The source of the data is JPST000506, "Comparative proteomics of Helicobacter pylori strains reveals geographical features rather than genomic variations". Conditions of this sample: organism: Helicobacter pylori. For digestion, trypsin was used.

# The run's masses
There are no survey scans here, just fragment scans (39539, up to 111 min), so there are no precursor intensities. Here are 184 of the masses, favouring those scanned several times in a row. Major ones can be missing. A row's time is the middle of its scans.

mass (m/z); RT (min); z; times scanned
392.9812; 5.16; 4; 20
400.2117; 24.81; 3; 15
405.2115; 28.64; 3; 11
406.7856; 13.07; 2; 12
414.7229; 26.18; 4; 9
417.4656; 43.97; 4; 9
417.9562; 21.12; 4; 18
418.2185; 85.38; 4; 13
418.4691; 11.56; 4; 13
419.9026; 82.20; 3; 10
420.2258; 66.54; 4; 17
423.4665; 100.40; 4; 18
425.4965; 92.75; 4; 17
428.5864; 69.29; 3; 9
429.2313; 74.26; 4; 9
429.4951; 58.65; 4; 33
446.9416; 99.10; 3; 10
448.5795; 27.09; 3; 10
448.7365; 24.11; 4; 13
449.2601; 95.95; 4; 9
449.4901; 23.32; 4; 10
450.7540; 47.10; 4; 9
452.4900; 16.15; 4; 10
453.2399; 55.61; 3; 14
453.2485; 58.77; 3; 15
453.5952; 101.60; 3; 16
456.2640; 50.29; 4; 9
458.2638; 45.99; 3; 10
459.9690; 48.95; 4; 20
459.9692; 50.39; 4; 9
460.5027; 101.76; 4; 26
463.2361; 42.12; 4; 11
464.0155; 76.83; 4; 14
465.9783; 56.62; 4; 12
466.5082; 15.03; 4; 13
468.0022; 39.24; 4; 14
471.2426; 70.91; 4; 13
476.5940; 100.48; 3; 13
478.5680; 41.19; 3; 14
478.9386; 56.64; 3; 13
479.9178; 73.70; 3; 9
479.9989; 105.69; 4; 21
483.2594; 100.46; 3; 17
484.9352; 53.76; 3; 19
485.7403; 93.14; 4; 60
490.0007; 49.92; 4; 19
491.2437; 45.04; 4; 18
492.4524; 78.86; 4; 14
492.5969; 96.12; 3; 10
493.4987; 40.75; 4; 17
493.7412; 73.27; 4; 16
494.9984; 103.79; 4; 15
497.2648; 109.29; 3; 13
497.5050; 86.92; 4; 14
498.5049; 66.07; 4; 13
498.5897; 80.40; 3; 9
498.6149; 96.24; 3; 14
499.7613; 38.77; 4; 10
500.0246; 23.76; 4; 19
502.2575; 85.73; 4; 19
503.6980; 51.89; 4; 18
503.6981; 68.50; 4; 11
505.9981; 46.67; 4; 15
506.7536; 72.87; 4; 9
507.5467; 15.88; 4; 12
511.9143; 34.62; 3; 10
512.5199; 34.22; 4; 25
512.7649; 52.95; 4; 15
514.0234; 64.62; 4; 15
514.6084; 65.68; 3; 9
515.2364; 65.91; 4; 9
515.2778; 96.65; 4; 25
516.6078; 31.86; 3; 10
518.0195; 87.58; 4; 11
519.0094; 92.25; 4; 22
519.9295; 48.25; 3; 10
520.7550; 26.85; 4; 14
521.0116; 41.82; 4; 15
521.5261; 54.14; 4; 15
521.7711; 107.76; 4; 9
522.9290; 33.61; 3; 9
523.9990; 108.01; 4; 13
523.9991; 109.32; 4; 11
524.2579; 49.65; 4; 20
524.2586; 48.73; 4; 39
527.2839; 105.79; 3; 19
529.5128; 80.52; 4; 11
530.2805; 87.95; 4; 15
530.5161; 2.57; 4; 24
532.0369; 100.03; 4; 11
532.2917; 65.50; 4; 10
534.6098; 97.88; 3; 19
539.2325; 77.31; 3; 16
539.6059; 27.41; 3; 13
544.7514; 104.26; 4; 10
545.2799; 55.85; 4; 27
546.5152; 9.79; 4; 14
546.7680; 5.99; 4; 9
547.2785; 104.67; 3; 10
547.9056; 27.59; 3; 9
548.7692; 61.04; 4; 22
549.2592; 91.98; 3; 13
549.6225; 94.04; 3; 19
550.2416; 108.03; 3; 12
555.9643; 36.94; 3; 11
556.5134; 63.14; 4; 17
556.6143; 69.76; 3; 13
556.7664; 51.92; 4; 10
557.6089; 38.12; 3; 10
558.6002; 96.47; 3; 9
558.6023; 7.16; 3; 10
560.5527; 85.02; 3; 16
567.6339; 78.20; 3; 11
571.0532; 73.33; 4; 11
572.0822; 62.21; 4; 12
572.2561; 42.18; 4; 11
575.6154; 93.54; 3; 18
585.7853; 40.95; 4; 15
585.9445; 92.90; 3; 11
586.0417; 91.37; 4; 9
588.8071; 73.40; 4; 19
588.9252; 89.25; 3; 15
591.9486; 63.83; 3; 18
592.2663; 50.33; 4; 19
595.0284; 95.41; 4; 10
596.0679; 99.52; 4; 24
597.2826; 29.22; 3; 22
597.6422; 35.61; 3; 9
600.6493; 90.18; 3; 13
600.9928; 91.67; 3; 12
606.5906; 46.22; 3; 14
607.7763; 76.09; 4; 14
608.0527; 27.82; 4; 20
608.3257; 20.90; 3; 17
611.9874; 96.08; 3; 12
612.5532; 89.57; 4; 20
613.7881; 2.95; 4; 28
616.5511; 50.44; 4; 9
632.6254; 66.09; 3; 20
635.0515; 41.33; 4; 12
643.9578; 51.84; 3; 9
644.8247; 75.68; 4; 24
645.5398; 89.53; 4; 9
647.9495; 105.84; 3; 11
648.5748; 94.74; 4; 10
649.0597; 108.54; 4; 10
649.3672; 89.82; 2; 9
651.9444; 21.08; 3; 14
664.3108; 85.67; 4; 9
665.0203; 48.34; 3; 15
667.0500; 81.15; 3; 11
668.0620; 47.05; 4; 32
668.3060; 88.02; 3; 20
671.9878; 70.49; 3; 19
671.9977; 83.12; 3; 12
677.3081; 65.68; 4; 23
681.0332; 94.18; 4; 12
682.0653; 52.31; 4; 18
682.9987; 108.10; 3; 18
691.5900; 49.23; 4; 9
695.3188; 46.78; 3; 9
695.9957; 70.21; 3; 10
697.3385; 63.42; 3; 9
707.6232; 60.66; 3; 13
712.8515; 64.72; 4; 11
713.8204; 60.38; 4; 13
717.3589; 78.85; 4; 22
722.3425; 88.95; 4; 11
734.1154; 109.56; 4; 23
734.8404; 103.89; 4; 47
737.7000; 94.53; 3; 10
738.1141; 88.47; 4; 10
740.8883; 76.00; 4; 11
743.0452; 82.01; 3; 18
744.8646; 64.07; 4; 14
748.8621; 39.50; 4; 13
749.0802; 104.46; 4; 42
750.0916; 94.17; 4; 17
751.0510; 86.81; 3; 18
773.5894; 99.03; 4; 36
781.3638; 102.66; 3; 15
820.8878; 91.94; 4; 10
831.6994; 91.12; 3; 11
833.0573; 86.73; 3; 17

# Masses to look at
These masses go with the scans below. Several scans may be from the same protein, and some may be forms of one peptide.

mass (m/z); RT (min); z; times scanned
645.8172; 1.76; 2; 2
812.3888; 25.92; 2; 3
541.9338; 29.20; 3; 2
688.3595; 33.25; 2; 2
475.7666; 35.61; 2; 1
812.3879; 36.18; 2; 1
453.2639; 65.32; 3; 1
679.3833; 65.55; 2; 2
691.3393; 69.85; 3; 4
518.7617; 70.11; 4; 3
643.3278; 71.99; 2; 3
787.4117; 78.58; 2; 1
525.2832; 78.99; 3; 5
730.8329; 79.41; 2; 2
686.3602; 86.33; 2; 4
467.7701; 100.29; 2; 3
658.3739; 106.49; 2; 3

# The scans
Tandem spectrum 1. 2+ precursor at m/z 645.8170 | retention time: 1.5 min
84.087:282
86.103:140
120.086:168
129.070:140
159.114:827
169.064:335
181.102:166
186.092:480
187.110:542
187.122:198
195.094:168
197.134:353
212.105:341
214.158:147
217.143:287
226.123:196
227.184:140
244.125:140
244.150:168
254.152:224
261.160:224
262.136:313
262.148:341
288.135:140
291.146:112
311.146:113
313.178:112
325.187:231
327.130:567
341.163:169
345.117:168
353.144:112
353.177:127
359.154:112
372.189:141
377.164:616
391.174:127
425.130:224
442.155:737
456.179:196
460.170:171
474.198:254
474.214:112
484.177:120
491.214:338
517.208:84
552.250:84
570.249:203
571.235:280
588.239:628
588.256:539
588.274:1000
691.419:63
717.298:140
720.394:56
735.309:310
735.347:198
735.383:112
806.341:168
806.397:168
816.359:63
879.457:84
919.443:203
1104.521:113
Suggested sequence: SVGQIAFPNDDK (99%)
Fragment assignments: 262.14 y2 +DK; 377.16 y3 +D; 491.21 y4 +N; 588.26 y5 +P; 735.35 y6 +F; 806.34 y7 +A; 919.44 y8 +I; 1104.52 y10 +GQ; 187.11 b2 +SV; 244.13 b3 +G; 372.19 b4 +Q; 359.15 y3-H2O; 474.20 y4-NH3; 570.25 y5-H2O; 571.24 y5-NH3; 717.30 y6-H2O; 226.12 b3-H2O; 159.11 a2; 313.18 internal-QIA; 327.13 internal-PND; 442.16 internal-PNDD

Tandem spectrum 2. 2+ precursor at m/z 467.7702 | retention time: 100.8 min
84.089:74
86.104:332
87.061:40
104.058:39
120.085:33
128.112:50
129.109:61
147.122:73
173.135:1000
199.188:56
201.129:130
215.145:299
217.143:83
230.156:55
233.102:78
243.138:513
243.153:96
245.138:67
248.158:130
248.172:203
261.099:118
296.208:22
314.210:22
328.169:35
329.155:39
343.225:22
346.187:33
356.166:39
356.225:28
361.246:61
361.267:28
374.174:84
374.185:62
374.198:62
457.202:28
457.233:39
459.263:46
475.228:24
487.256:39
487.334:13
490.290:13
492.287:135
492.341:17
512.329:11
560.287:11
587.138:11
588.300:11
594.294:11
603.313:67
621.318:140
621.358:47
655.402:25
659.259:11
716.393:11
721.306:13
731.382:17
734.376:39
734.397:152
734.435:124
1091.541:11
Suggested sequence: SLLEMITK (99%)
Fragment assignments: 248.16 y2 +TK; 361.25 y3 +I; 492.29 y4 +M; 621.32 y5 +E; 734.40 y6 +L; 201.13 b2 +SL; 314.21 b3 +L; 230.16 y2-H2O; 343.23 y3-H2O; 603.31 y5-H2O; 716.39 y6-H2O; 296.21 b3-H2O; 173.14 a2; 459.26 p-NH3^2; 356.17 internal-LEM-H2O; 356.23 internal-LLE; 374.17 internal-LEM; 475.23 internal-EMIT; 487.26 internal-LLEM

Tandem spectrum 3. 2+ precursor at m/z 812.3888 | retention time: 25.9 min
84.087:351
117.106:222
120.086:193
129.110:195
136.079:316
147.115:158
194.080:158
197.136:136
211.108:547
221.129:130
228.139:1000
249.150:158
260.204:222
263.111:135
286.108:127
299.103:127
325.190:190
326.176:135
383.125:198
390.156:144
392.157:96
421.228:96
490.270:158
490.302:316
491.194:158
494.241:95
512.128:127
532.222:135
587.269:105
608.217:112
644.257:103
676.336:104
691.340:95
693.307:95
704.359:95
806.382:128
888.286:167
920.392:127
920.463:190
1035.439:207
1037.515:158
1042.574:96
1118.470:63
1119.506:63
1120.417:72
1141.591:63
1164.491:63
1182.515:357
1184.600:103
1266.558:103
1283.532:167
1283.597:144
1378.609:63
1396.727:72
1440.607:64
Suggested sequence: VQITFDNNSDTEIK (99%)
Fragment assignments: 147.12 y1 +K; 260.20 y2 +I; 490.30 y4 +TE; 806.38 y7 +NSD; 920.46 y8 +N; 1035.44 y9 +D; 1182.52 y10 +F; 1283.60 y11 +T; 1396.73 y12 +I; 228.14 b2 +VQ; 704.36 b6; 1164.49 y10-H2O; 1266.56 y11-NH3; 1378.61 y12-H2O; 211.11 b2-NH3; 490.27 internal-QITF; 491.19 internal-FDNN

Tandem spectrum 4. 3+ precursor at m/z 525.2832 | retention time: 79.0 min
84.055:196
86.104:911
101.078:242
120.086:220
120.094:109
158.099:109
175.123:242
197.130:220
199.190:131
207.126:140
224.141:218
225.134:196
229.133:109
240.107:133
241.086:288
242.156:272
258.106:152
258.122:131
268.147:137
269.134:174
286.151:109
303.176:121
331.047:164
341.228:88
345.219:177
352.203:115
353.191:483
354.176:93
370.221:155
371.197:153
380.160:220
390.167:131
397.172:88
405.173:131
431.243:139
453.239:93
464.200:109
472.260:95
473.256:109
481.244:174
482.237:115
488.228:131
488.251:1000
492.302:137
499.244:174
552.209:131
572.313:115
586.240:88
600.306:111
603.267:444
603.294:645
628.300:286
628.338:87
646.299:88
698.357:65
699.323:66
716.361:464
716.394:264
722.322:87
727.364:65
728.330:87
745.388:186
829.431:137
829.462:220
Suggested sequence: QLQEFVIIDGQQR (99%)
Fragment assignments: 175.12 y1 +R; 303.18 y2 +Q; 431.24 y3 +Q; 488.25 y4 +G; 603.29 y5 +D; 716.36 y6 +I; 829.46 y7 +I; 242.16 b2 +QL; 370.22 b3 +Q; 499.24 b4 +E; 646.30 b5 +F; 745.39 b6 +V; 158.10 y1-NH3; 286.15 y2-NH3; 586.24 y5-NH3; 698.36 y6-H2O; 699.32 y6-NH3; 224.14 b2-H2O; 352.20 b3-H2O; 353.19 b3-NH3; 481.24 b4-H2O; 482.24 b4-NH3; 628.30 b5-H2O; 727.36 b6-H2O; 258.11 internal-QE; 371.20 internal-LQE; 405.17 internal-QEF

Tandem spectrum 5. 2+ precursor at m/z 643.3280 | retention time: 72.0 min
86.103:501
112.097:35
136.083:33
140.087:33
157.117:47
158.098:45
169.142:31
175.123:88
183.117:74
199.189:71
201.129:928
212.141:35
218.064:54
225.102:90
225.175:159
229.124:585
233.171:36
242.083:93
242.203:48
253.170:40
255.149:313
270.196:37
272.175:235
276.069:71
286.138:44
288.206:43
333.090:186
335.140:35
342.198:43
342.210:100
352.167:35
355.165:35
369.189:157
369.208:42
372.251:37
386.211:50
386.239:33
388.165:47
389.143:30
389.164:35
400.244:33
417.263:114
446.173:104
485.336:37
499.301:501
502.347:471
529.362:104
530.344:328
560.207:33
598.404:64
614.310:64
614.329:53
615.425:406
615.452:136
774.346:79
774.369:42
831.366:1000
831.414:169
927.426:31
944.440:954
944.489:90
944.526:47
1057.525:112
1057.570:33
Suggested sequence: DLILGC[+57.0215]DLNPR (99%)
Fragment assignments: 175.12 y1 +R; 272.18 y2 +P; 386.21 y3 +N; 499.30 y4 +L; 614.33 y5 +D; 774.35 y6 +C[+57.0215]; 831.37 y7 +G; 944.44 y8 +L; 1057.53 y9 +I; 229.12 b2 +DL; 342.20 b3 +I; 158.10 y1-NH3; 255.15 y2-NH3; 369.19 y3-NH3; 927.43 y8-NH3; 201.13 a2; 389.14 internal-C[+57.0215]DL; 446.17 internal-LGC[+57.0215]D

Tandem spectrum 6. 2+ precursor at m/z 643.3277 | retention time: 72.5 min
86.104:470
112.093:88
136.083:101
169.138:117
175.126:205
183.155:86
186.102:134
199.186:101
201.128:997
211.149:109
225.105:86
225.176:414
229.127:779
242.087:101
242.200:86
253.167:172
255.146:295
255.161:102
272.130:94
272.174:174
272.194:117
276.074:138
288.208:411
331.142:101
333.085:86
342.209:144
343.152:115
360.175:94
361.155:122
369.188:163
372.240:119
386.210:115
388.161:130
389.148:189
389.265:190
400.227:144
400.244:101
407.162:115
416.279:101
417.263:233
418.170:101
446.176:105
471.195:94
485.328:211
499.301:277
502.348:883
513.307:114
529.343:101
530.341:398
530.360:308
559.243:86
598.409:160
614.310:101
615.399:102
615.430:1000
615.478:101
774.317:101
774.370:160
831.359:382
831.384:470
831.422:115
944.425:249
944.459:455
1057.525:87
Same precursor as scan 5. Shared peaks include scan 5's b2, y1, y2, y3, y4, y7, y8 and y9.
Suggested sequence: DLILGC[+57.0215]DLNPR (99%)
Fragment assignments: 175.13 y1 +R; 272.17 y2 +P; 386.21 y3 +N; 499.30 y4 +L; 614.31 y5 +D; 774.37 y6 +C[+57.0215]; 831.38 y7 +G; 944.46 y8 +L; 1057.53 y9 +I; 229.13 b2 +DL; 342.21 b3 +I; 255.15 y2-NH3; 369.19 y3-NH3; 201.13 a2; 331.14 internal-LGC[+57.0215]; 333.09 internal-GC[+57.0215]D; 389.15 internal-C[+57.0215]DL; 446.18 internal-LGC[+57.0215]D

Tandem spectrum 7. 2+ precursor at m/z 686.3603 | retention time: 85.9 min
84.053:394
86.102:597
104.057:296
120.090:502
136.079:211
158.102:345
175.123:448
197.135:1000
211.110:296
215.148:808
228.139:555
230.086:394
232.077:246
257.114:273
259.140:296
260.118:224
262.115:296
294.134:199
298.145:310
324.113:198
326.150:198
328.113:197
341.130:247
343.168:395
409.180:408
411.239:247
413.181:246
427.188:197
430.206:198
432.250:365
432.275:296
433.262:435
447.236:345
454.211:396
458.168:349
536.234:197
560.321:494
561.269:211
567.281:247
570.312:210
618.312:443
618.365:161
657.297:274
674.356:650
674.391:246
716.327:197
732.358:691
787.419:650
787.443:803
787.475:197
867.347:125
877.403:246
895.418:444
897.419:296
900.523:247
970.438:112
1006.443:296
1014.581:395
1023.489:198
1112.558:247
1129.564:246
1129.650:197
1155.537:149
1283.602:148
Suggested sequence: EIDNLLNLSGQR (99%)
Fragment assignments: 175.12 y1 +R; 447.24 y4 +SGQ; 560.32 y5 +L; 674.36 y6 +N; 787.44 y7 +L; 900.52 y8 +L; 1014.58 y9 +N; 1129.56 y10 +D; 343.17 y3-NH3; 430.21 y4-NH3; 1112.56 y10-NH3; 454.21 b4-H2O; 567.28 b5-H2O; 215.15 a2

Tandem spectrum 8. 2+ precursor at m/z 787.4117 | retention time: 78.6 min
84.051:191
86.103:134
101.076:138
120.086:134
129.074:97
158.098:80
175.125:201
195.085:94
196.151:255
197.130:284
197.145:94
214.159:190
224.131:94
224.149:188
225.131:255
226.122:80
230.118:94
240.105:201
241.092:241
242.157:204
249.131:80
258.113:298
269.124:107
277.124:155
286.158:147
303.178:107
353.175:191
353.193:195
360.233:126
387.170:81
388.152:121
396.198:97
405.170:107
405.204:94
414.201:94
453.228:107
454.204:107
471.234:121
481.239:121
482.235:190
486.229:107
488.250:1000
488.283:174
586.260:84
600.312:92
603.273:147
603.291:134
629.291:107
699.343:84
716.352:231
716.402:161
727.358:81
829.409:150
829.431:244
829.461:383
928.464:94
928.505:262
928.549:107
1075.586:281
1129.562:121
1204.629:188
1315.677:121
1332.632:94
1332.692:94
Same neutral mass as scan 4, at another charge and at about the same time. Shared peaks include that scan's b2, y1, y2, y4, y5, y6 and y7.
Suggested sequence: QLQEFVIIDGQQR (99%)
Fragment assignments: 175.13 y1 +R; 303.18 y2 +Q; 488.25 y4 +GQ; 603.29 y5 +D; 716.35 y6 +I; 829.46 y7 +I; 928.51 y8 +V; 1075.59 y9 +F; 1204.63 y10 +E; 1332.69 y11 +Q; 242.16 b2 +QL; 158.10 y1-NH3; 286.16 y2-NH3; 414.20 y3-NH3; 471.23 y4-NH3; 586.26 y5-NH3; 699.34 y6-NH3; 1315.68 y11-NH3; 224.13 b2-H2O; 225.13 b2-NH3; 353.18 b3-NH3; 481.24 b4-H2O; 482.24 b4-NH3; 629.29 b5-NH3; 727.36 b6-H2O; 214.16 a2; 230.12 internal-QE-CO; 258.11 internal-QE; 360.23 internal-FVI

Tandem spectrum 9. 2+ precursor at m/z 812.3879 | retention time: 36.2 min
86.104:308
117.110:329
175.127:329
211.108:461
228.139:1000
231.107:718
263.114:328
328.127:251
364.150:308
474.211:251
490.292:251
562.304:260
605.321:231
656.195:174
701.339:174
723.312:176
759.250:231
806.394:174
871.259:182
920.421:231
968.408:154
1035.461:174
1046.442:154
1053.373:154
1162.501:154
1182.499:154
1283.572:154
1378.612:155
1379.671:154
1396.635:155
The same precursor as scan 3, but 10 min later. Recurring here: that scan's b2, y4, y7, y9, y10 and y11.
Suggested sequence: VQITFDNNSDTEIK (99%)
Fragment assignments: 490.29 y4; 605.32 y5 +D; 806.39 y7 +NS; 920.42 y8 +N; 1035.46 y9 +D; 1182.50 y10 +F; 1283.57 y11 +T; 1396.64 y12 +I; 228.14 b2 +VQ; 1378.61 y12-H2O; 1379.67 y12-NH3; 211.11 b2-NH3; 364.15 internal-TFD

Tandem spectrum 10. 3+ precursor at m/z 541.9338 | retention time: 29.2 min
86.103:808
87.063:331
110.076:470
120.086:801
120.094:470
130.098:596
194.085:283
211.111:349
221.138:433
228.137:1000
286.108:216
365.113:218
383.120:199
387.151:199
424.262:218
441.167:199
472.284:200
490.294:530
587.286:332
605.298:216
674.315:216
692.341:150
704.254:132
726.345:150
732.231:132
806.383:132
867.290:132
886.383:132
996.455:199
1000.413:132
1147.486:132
Same neutral mass as scan 3, at another charge, but 3 min later. Shared peaks include scan 3's b2, y4 and y7.
Suggested sequence: VQITFDNNSDTEIK (90%)
Fragment assignments: 490.29 y4; 605.30 y5 +D; 692.34 y6 +S; 806.38 y7 +N; 228.14 b2 +VQ; 472.28 y4-H2O; 587.29 y5-H2O; 674.32 y6-H2O; 211.11 b2-NH3; 424.26 b4-H2O

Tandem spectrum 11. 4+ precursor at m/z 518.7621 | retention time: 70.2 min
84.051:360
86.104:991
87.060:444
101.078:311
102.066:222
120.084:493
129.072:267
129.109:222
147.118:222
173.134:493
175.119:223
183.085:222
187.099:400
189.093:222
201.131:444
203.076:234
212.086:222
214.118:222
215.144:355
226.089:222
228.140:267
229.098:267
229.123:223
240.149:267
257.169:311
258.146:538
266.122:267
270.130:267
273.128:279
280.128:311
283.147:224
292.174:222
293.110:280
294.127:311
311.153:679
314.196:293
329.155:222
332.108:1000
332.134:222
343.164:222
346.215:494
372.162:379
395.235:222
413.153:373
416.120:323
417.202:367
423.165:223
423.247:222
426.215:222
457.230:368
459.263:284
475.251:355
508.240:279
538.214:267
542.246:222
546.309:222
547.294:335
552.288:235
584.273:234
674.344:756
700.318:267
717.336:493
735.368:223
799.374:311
Suggested sequence: TDDLELNNVEIVNQEAQK (90%)
Fragment assignments: 147.12 y1 +K; 346.22 y3 +AQ; 475.25 y4 +E; 717.34 y6 +NQ; 332.11 b3 +TDD; 258.15 y2-NH3; 457.23 y4-H2O; 229.12 y4-H2O^2; 700.32 y6-NH3; 799.37 y7-NH3; 189.09 a2; 343.16 internal-NVE

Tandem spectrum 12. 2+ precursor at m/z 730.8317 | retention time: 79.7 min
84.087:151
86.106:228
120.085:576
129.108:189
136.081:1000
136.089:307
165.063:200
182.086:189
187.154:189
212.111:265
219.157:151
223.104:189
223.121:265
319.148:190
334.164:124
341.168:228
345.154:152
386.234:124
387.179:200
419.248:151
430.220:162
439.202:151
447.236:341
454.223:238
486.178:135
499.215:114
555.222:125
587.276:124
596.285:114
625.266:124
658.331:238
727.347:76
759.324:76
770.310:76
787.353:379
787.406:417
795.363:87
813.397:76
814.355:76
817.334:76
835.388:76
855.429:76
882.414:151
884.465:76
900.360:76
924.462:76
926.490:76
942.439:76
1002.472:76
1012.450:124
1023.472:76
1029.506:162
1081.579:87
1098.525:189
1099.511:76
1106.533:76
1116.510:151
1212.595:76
Suggested sequence: KGNFPNELESYY (99%)
Fragment assignments: 182.09 y1 +Y; 345.15 y2 +Y; 447.24 b4; 658.33 b6 +PN; 787.35 b7 +E; 1029.51 b9 +LE; 1116.51 b10 +S; 900.36 y7-NH3; 430.22 b4-NH3; 882.41 b8-H2O; 1012.45 b9-NH3; 1098.53 b10-H2O; 1099.51 b10-NH3

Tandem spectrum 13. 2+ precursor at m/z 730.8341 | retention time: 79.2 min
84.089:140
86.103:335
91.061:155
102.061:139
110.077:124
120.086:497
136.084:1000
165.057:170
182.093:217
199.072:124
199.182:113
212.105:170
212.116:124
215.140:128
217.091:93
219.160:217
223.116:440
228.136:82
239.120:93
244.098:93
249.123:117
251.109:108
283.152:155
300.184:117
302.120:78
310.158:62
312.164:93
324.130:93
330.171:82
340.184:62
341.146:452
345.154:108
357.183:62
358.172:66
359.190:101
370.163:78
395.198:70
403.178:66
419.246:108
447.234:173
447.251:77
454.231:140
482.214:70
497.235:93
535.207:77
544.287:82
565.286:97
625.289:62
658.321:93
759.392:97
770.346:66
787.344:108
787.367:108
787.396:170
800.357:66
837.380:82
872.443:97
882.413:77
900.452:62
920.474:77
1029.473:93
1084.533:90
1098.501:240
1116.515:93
Same precursor as scan 12. Shared peaks include scan 12's b4, b6, b7, b10 and y2.
Suggested sequence: KGNFPNELESYY (90%)
Fragment assignments: 345.15 y2 +YY; 447.23 b4; 544.29 b5 +P; 658.32 b6 +N; 787.37 b7 +E; 900.45 b8 +L; 1029.47 b9 +E; 1116.52 b10 +S; 770.35 b7-NH3; 882.41 b8-H2O; 1098.50 b10-H2O

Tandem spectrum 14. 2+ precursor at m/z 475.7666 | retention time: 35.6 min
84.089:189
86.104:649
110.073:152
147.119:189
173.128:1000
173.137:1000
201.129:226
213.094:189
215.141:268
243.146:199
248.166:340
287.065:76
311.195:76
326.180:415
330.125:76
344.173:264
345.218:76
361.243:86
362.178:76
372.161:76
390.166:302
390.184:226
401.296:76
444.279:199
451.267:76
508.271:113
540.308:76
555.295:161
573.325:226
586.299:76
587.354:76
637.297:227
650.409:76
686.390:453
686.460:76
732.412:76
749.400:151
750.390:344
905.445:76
Relative to scan 2, this peptide measures about 15.99 Da heavier. The peaks in common include that scan's b2, y2 and y3. Shifted by that mass: scan 2's y4 to 508.27, y5 to 637.30, y6 to 750.39.
Suggested sequence: SLLEM[+15.9949]ITK (99%)
Fragment assignments: 248.17 y2 +TK; 361.24 y3 +I; 508.27 y4 +M[+15.9949]; 637.30 y5 +E; 750.39 y6 +L; 201.13 b2 +SL; 444.28 y4-CH4SO; 573.33 y5-CH4SO; 732.41 y6-H2O; 173.13 a2; 390.17 internal-LEM[+15.9949]

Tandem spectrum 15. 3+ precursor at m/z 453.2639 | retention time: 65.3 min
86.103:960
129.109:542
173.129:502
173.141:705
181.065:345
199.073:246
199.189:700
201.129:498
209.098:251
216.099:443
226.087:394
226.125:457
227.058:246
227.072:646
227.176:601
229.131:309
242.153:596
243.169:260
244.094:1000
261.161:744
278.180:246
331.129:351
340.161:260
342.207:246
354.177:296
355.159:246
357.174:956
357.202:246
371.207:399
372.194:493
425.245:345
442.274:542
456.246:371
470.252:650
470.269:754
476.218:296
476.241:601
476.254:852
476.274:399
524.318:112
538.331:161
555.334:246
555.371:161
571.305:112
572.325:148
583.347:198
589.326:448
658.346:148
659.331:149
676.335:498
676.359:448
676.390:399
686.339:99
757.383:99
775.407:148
Suggested sequence: LLQDIVSISQNK (99%)
Fragment assignments: 261.16 y2 +NK; 476.24 y4 +SQ; 589.33 y5 +I; 676.36 y6 +S; 775.41 y7 +V; 227.18 b2 +LL; 470.27 b4 +QD; 583.35 b5 +I; 371.21 y3-H2O; 372.19 y3-NH3; 571.31 y5-H2O; 572.33 y5-NH3; 658.35 y6-H2O; 659.33 y6-NH3; 357.17 internal-LQD; 456.25 internal-QDIV

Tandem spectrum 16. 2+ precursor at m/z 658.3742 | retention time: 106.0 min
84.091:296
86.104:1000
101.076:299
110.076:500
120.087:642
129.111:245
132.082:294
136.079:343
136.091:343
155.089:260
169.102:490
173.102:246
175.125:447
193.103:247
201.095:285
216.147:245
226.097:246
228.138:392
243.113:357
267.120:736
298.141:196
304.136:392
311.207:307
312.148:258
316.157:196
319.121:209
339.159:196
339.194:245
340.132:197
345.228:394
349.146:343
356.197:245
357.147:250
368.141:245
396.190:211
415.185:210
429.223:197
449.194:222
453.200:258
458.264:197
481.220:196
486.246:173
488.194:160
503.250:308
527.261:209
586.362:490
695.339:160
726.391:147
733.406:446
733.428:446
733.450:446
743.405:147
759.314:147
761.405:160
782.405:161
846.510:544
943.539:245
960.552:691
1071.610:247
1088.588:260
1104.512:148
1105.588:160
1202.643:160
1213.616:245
Suggested sequence: INQNLFLQGLR (99%)
Fragment assignments: 175.13 y1 +R; 345.23 y3 +GL; 586.36 y5 +LQ; 733.43 y6 +F; 846.51 y7 +L; 960.55 y8 +N; 1088.59 y9 +Q; 1202.64 y10 +N; 228.14 b2 +IN; 356.20 b3 +Q; 943.54 y8-NH3; 1071.61 y9-NH3; 339.16 b3-NH3; 453.20 b4-NH3; 357.15 internal-NQN; 503.25 internal-QNLF; 129.11 imm(R)

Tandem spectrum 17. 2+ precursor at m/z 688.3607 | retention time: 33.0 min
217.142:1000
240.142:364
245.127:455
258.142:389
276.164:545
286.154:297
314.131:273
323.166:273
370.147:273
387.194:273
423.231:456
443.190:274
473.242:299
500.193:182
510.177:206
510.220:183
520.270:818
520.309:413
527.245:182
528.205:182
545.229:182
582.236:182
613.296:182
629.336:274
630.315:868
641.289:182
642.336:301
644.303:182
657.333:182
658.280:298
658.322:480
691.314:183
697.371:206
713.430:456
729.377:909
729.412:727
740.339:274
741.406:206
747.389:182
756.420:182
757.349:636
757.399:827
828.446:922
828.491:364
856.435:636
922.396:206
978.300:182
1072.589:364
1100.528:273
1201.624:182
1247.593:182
Suggested sequence: DRDGTLVVPFEK (99%)
Fragment assignments: 276.16 y2 +EK; 423.23 y3 +F; 520.27 y4 +P; 545.23 b5; 658.32 b6 +L; 757.40 b7 +V; 856.44 b8 +V; 258.14 y2-H2O; 370.15 b3-NH3; 527.25 b5-H2O; 528.21 b5-NH3; 641.29 b6-NH3; 740.34 b7-NH3; 387.19 internal-DGTL; 473.24 internal-VPFE

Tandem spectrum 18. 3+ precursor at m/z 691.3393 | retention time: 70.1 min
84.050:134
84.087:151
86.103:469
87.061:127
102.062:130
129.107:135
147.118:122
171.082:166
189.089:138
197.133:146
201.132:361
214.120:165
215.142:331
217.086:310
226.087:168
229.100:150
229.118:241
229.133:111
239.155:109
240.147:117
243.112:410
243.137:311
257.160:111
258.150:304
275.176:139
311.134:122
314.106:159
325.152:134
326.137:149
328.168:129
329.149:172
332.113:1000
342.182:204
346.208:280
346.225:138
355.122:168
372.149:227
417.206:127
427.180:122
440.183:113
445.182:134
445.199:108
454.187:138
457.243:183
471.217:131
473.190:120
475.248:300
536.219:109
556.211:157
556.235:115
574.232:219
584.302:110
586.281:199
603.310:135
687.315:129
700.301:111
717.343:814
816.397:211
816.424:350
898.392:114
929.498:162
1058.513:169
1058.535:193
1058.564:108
The same neutral mass as scan 11, at another charge and at about the same time. The peaks in common include that scan's b3, y1, y3, y4 and y6.
Suggested sequence: TDDLELNNVEIVNQEAQK (99%)
Fragment assignments: 147.12 y1 +K; 275.18 y2 +Q; 346.21 y3 +A; 475.25 y4 +E; 603.31 y5 +Q; 717.34 y6 +N; 816.42 y7 +V; 929.50 y8 +I; 1058.54 y9 +E; 217.09 b2 +TD; 332.11 b3 +D; 445.20 b4 +L; 574.23 b5 +E; 687.32 b6 +L; 257.16 y2-H2O; 258.15 y2-NH3; 457.24 y4-H2O; 229.12 y4-H2O^2; 586.28 y5-NH3; 700.30 y6-NH3; 314.11 b3-H2O; 427.18 b4-H2O; 556.24 b5-H2O; 898.39 b8-NH3; 189.09 a2; 214.12 internal-NV; 215.14 internal-LE-CO; 243.11 internal-NQ; 243.14 internal-LE; 311.13 internal-QEA-H2O; 329.15 internal-QEA; 342.18 internal-LNN; 372.15 internal-NQE; 471.22 internal-ELNN; 473.19 internal-DDLE

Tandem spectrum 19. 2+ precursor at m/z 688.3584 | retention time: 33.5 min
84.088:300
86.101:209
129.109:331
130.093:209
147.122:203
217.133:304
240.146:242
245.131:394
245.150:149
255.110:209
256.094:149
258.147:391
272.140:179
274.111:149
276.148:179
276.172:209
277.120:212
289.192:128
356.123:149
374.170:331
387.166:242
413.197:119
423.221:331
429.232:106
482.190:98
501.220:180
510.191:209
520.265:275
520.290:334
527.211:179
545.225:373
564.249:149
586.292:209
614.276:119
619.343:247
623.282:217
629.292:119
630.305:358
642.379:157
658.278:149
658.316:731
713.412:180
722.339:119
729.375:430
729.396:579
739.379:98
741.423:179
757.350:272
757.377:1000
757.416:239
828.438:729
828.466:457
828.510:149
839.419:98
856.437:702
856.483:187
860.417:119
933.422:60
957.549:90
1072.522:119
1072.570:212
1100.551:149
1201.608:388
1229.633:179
The same precursor as scan 17. The peaks in common include scan 17's b5, b6, b8, y3 and y4.
Suggested sequence: DRDGTLVVPFEK (99%)
Fragment assignments: 276.15 y2 +EK; 423.22 y3 +F; 520.27 y4 +P; 619.34 y5 +V; 272.14 b2 +DR; 387.17 b3 +D; 545.23 b5 +GT; 658.32 b6 +L; 757.38 b7 +V; 856.44 b8 +V; 1100.55 b10 +PF; 1229.63 b11 +E; 258.15 y2-H2O; 255.11 b2-NH3; 527.21 b5-H2O; 739.38 b7-H2O; 839.42 b8-NH3; 729.38 a7; 1072.57 a10; 1201.61 a11; 374.17 internal-PFE; 129.11 imm(R)

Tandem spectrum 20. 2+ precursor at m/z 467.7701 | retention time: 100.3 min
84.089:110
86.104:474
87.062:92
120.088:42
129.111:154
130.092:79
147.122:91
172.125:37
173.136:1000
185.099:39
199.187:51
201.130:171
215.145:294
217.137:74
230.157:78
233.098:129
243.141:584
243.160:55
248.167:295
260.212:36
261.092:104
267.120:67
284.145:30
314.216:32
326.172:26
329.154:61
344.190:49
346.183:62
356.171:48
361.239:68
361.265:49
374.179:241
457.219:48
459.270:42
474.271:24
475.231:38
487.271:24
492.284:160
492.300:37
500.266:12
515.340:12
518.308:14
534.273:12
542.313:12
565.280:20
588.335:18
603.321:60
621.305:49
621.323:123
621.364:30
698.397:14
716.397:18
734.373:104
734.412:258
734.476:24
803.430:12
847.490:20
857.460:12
Same precursor as scan 2. Recurring here: scan 2's b2, b3, y3, y4, y5 and y6.
Suggested sequence: SLLEMITK (99%)
Fragment assignments: 248.17 y2 +TK; 361.24 y3 +I; 492.28 y4 +M; 621.32 y5 +E; 734.41 y6 +L; 847.49 y7 +L; 201.13 b2 +SL; 314.22 b3 +L; 230.16 y2-H2O; 474.27 y4-H2O; 603.32 y5-H2O; 716.40 y6-H2O; 459.27 p-NH3^2; 346.18 internal-MIT; 374.18 internal-LEM

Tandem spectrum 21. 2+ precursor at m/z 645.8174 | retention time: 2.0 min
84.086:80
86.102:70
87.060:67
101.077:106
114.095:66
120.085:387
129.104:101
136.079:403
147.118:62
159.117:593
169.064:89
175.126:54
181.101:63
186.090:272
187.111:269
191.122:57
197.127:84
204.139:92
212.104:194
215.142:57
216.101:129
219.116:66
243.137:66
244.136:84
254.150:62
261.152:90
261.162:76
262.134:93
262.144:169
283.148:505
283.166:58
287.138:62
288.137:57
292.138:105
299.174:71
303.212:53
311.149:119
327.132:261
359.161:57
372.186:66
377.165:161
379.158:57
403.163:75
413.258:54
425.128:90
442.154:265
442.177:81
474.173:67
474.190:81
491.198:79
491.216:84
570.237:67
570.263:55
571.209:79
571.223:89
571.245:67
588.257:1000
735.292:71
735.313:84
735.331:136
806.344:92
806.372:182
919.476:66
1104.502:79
Same precursor as scan 1. The peaks in common include that scan's b2, b4, y3, y4, y5, y6 and y10.
Suggested sequence: SVGQIAFPNDDK (99%)
Fragment assignments: 147.12 y1 +K; 262.14 y2 +D; 377.17 y3 +D; 491.22 y4 +N; 588.26 y5 +P; 735.33 y6 +F; 806.37 y7 +A; 919.48 y8 +I; 1104.50 y10 +GQ; 187.11 b2 +SV; 244.14 b3 +G; 372.19 b4 +Q; 129.10 y1-H2O; 359.16 y3-H2O; 474.19 y4-NH3; 570.26 y5-H2O; 571.25 y5-NH3; 159.12 a2; 299.17 internal-GQI; 327.13 internal-PND; 442.15 internal-PNDD

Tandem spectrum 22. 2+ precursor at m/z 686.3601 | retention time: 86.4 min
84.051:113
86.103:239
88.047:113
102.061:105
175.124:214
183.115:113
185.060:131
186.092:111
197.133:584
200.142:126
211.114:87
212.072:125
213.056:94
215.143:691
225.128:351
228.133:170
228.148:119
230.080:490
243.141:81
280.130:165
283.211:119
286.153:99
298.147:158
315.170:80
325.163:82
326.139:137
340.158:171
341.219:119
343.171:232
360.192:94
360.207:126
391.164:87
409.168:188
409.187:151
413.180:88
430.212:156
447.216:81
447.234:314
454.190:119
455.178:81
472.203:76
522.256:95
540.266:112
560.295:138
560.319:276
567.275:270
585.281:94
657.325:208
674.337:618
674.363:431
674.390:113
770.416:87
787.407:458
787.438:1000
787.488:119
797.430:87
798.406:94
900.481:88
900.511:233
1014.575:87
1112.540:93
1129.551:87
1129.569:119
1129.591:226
Same precursor as scan 7. The peaks in common include that scan's y1, y4, y5, y6, y7, y8 and y9.
Suggested sequence: EIDNLLNLSGQR (99%)
Fragment assignments: 175.12 y1 +R; 360.19 y3 +GQ; 447.23 y4 +S; 560.32 y5 +L; 674.36 y6 +N; 787.44 y7 +L; 900.51 y8 +L; 1014.58 y9 +N; 1129.59 y10 +D; 243.14 b2 +EI; 472.20 b4 +DN; 585.28 b5 +L; 286.15 y2-NH3; 343.17 y3-NH3; 430.21 y4-NH3; 657.33 y6-NH3; 770.42 y7-NH3; 1112.54 y10-NH3; 225.13 b2-H2O; 340.16 b3-H2O; 454.19 b4-H2O; 455.18 b4-NH3; 567.28 b5-H2O; 215.14 a2; 200.14 internal-NL-CO; 228.13 internal-NL; 230.08 internal-DN; 315.17 internal-NLS; 341.22 internal-NLL

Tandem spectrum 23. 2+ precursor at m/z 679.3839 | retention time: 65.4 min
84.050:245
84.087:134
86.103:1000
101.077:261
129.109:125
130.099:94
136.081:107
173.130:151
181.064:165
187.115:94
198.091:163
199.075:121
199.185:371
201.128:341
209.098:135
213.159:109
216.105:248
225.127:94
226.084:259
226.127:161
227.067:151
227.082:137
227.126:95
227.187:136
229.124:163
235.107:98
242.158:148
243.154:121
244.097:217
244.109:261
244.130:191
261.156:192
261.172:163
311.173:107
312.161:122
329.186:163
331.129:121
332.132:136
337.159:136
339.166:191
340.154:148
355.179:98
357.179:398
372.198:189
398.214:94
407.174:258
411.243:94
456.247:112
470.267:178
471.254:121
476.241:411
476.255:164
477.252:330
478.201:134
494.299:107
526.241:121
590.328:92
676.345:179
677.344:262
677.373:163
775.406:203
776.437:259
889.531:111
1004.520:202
Same neutral mass as scan 15, at another charge and at about the same time. Shared peaks include that scan's b4, y2, y4, y6 and y7.
Suggested sequence: LLQDIVSISQNK (90%)
Fragment assignments: 261.16 y2 +NK; 476.24 y4 +SQ; 676.35 y6 +SI; 775.41 y7 +V; 470.27 b4; 244.13 y2-NH3; 372.20 y3-NH3; 199.19 a2

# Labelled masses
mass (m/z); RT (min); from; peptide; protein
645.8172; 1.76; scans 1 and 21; SVGQIAFPNDDK; DUF262 domain-containing protein (A0A7K1P1V9)
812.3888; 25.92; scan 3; VQITFDNNSDTEIK; Uncharacterized protein (A0A0B2EVQ1)
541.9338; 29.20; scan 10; VQITFDNNSDTEIK; Uncharacterized protein (A0A0B2EVQ1)
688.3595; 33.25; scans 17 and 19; DRDGTLVVPFEK; DUF262 domain-containing protein (A0A7K1P1V9)
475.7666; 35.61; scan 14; SLLEM[+15.9949]ITK; a variant or close relative of DUF417 domain-containing protein (A0A438PWU0)
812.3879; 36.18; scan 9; VQITFDNNSDTEIK; Uncharacterized protein (A0A0B2EVQ1)
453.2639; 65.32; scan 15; LLQDIVSISQNK; DUF262 domain-containing protein (A0A7K1P1V9)
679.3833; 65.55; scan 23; LLQDIVSISQNK; DUF262 domain-containing protein (A0A7K1P1V9)
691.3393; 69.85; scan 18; TDDLELNNVEIVNQEAQK; Uncharacterized protein (A0A0B2EVQ1)
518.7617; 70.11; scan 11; TDDLELNNVEIVNQEAQK; Uncharacterized protein (A0A0B2EVQ1)
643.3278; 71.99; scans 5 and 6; DLILGC[+57.0215]DLNPR; DUF262 domain-containing protein (A0A7K1P1V9)
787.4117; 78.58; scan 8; QLQEFVIIDGQQR; DUF262 domain-containing protein (A0A7K1P1V9)
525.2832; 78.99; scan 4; QLQEFVIIDGQQR; DUF262 domain-containing protein (A0A7K1P1V9)
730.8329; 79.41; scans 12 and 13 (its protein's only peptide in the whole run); KGNFPNELESYY; panB (rests on one peptide)
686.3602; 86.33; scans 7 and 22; EIDNLLNLSGQR; a variant or close relative of DUF262 domain-containing protein (A0A7K1P1V9)
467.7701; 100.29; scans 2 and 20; SLLEMITK; a variant or close relative of DUF417 domain-containing protein (A0A438PWU0)
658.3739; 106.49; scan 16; INQNLFLQGLR; Uncharacterized protein (A0A0B2EVQ1)

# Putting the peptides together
- Scans 1, 4, 5, 6, 7, 8, 15, 17, 19, 21, 22 and 23: 6 peptides of DUF262 domain-containing protein (F7218_07475, A0A7K1P1V9) or of its close relatives.
- Scans 3, 9, 10, 11, 16 and 18: 3 peptides of Uncharacterized protein (CV728_00380, A0A0B2EVQ1). These scans cover residues 93-110, 119-129 and 198-211 of its 303 residues.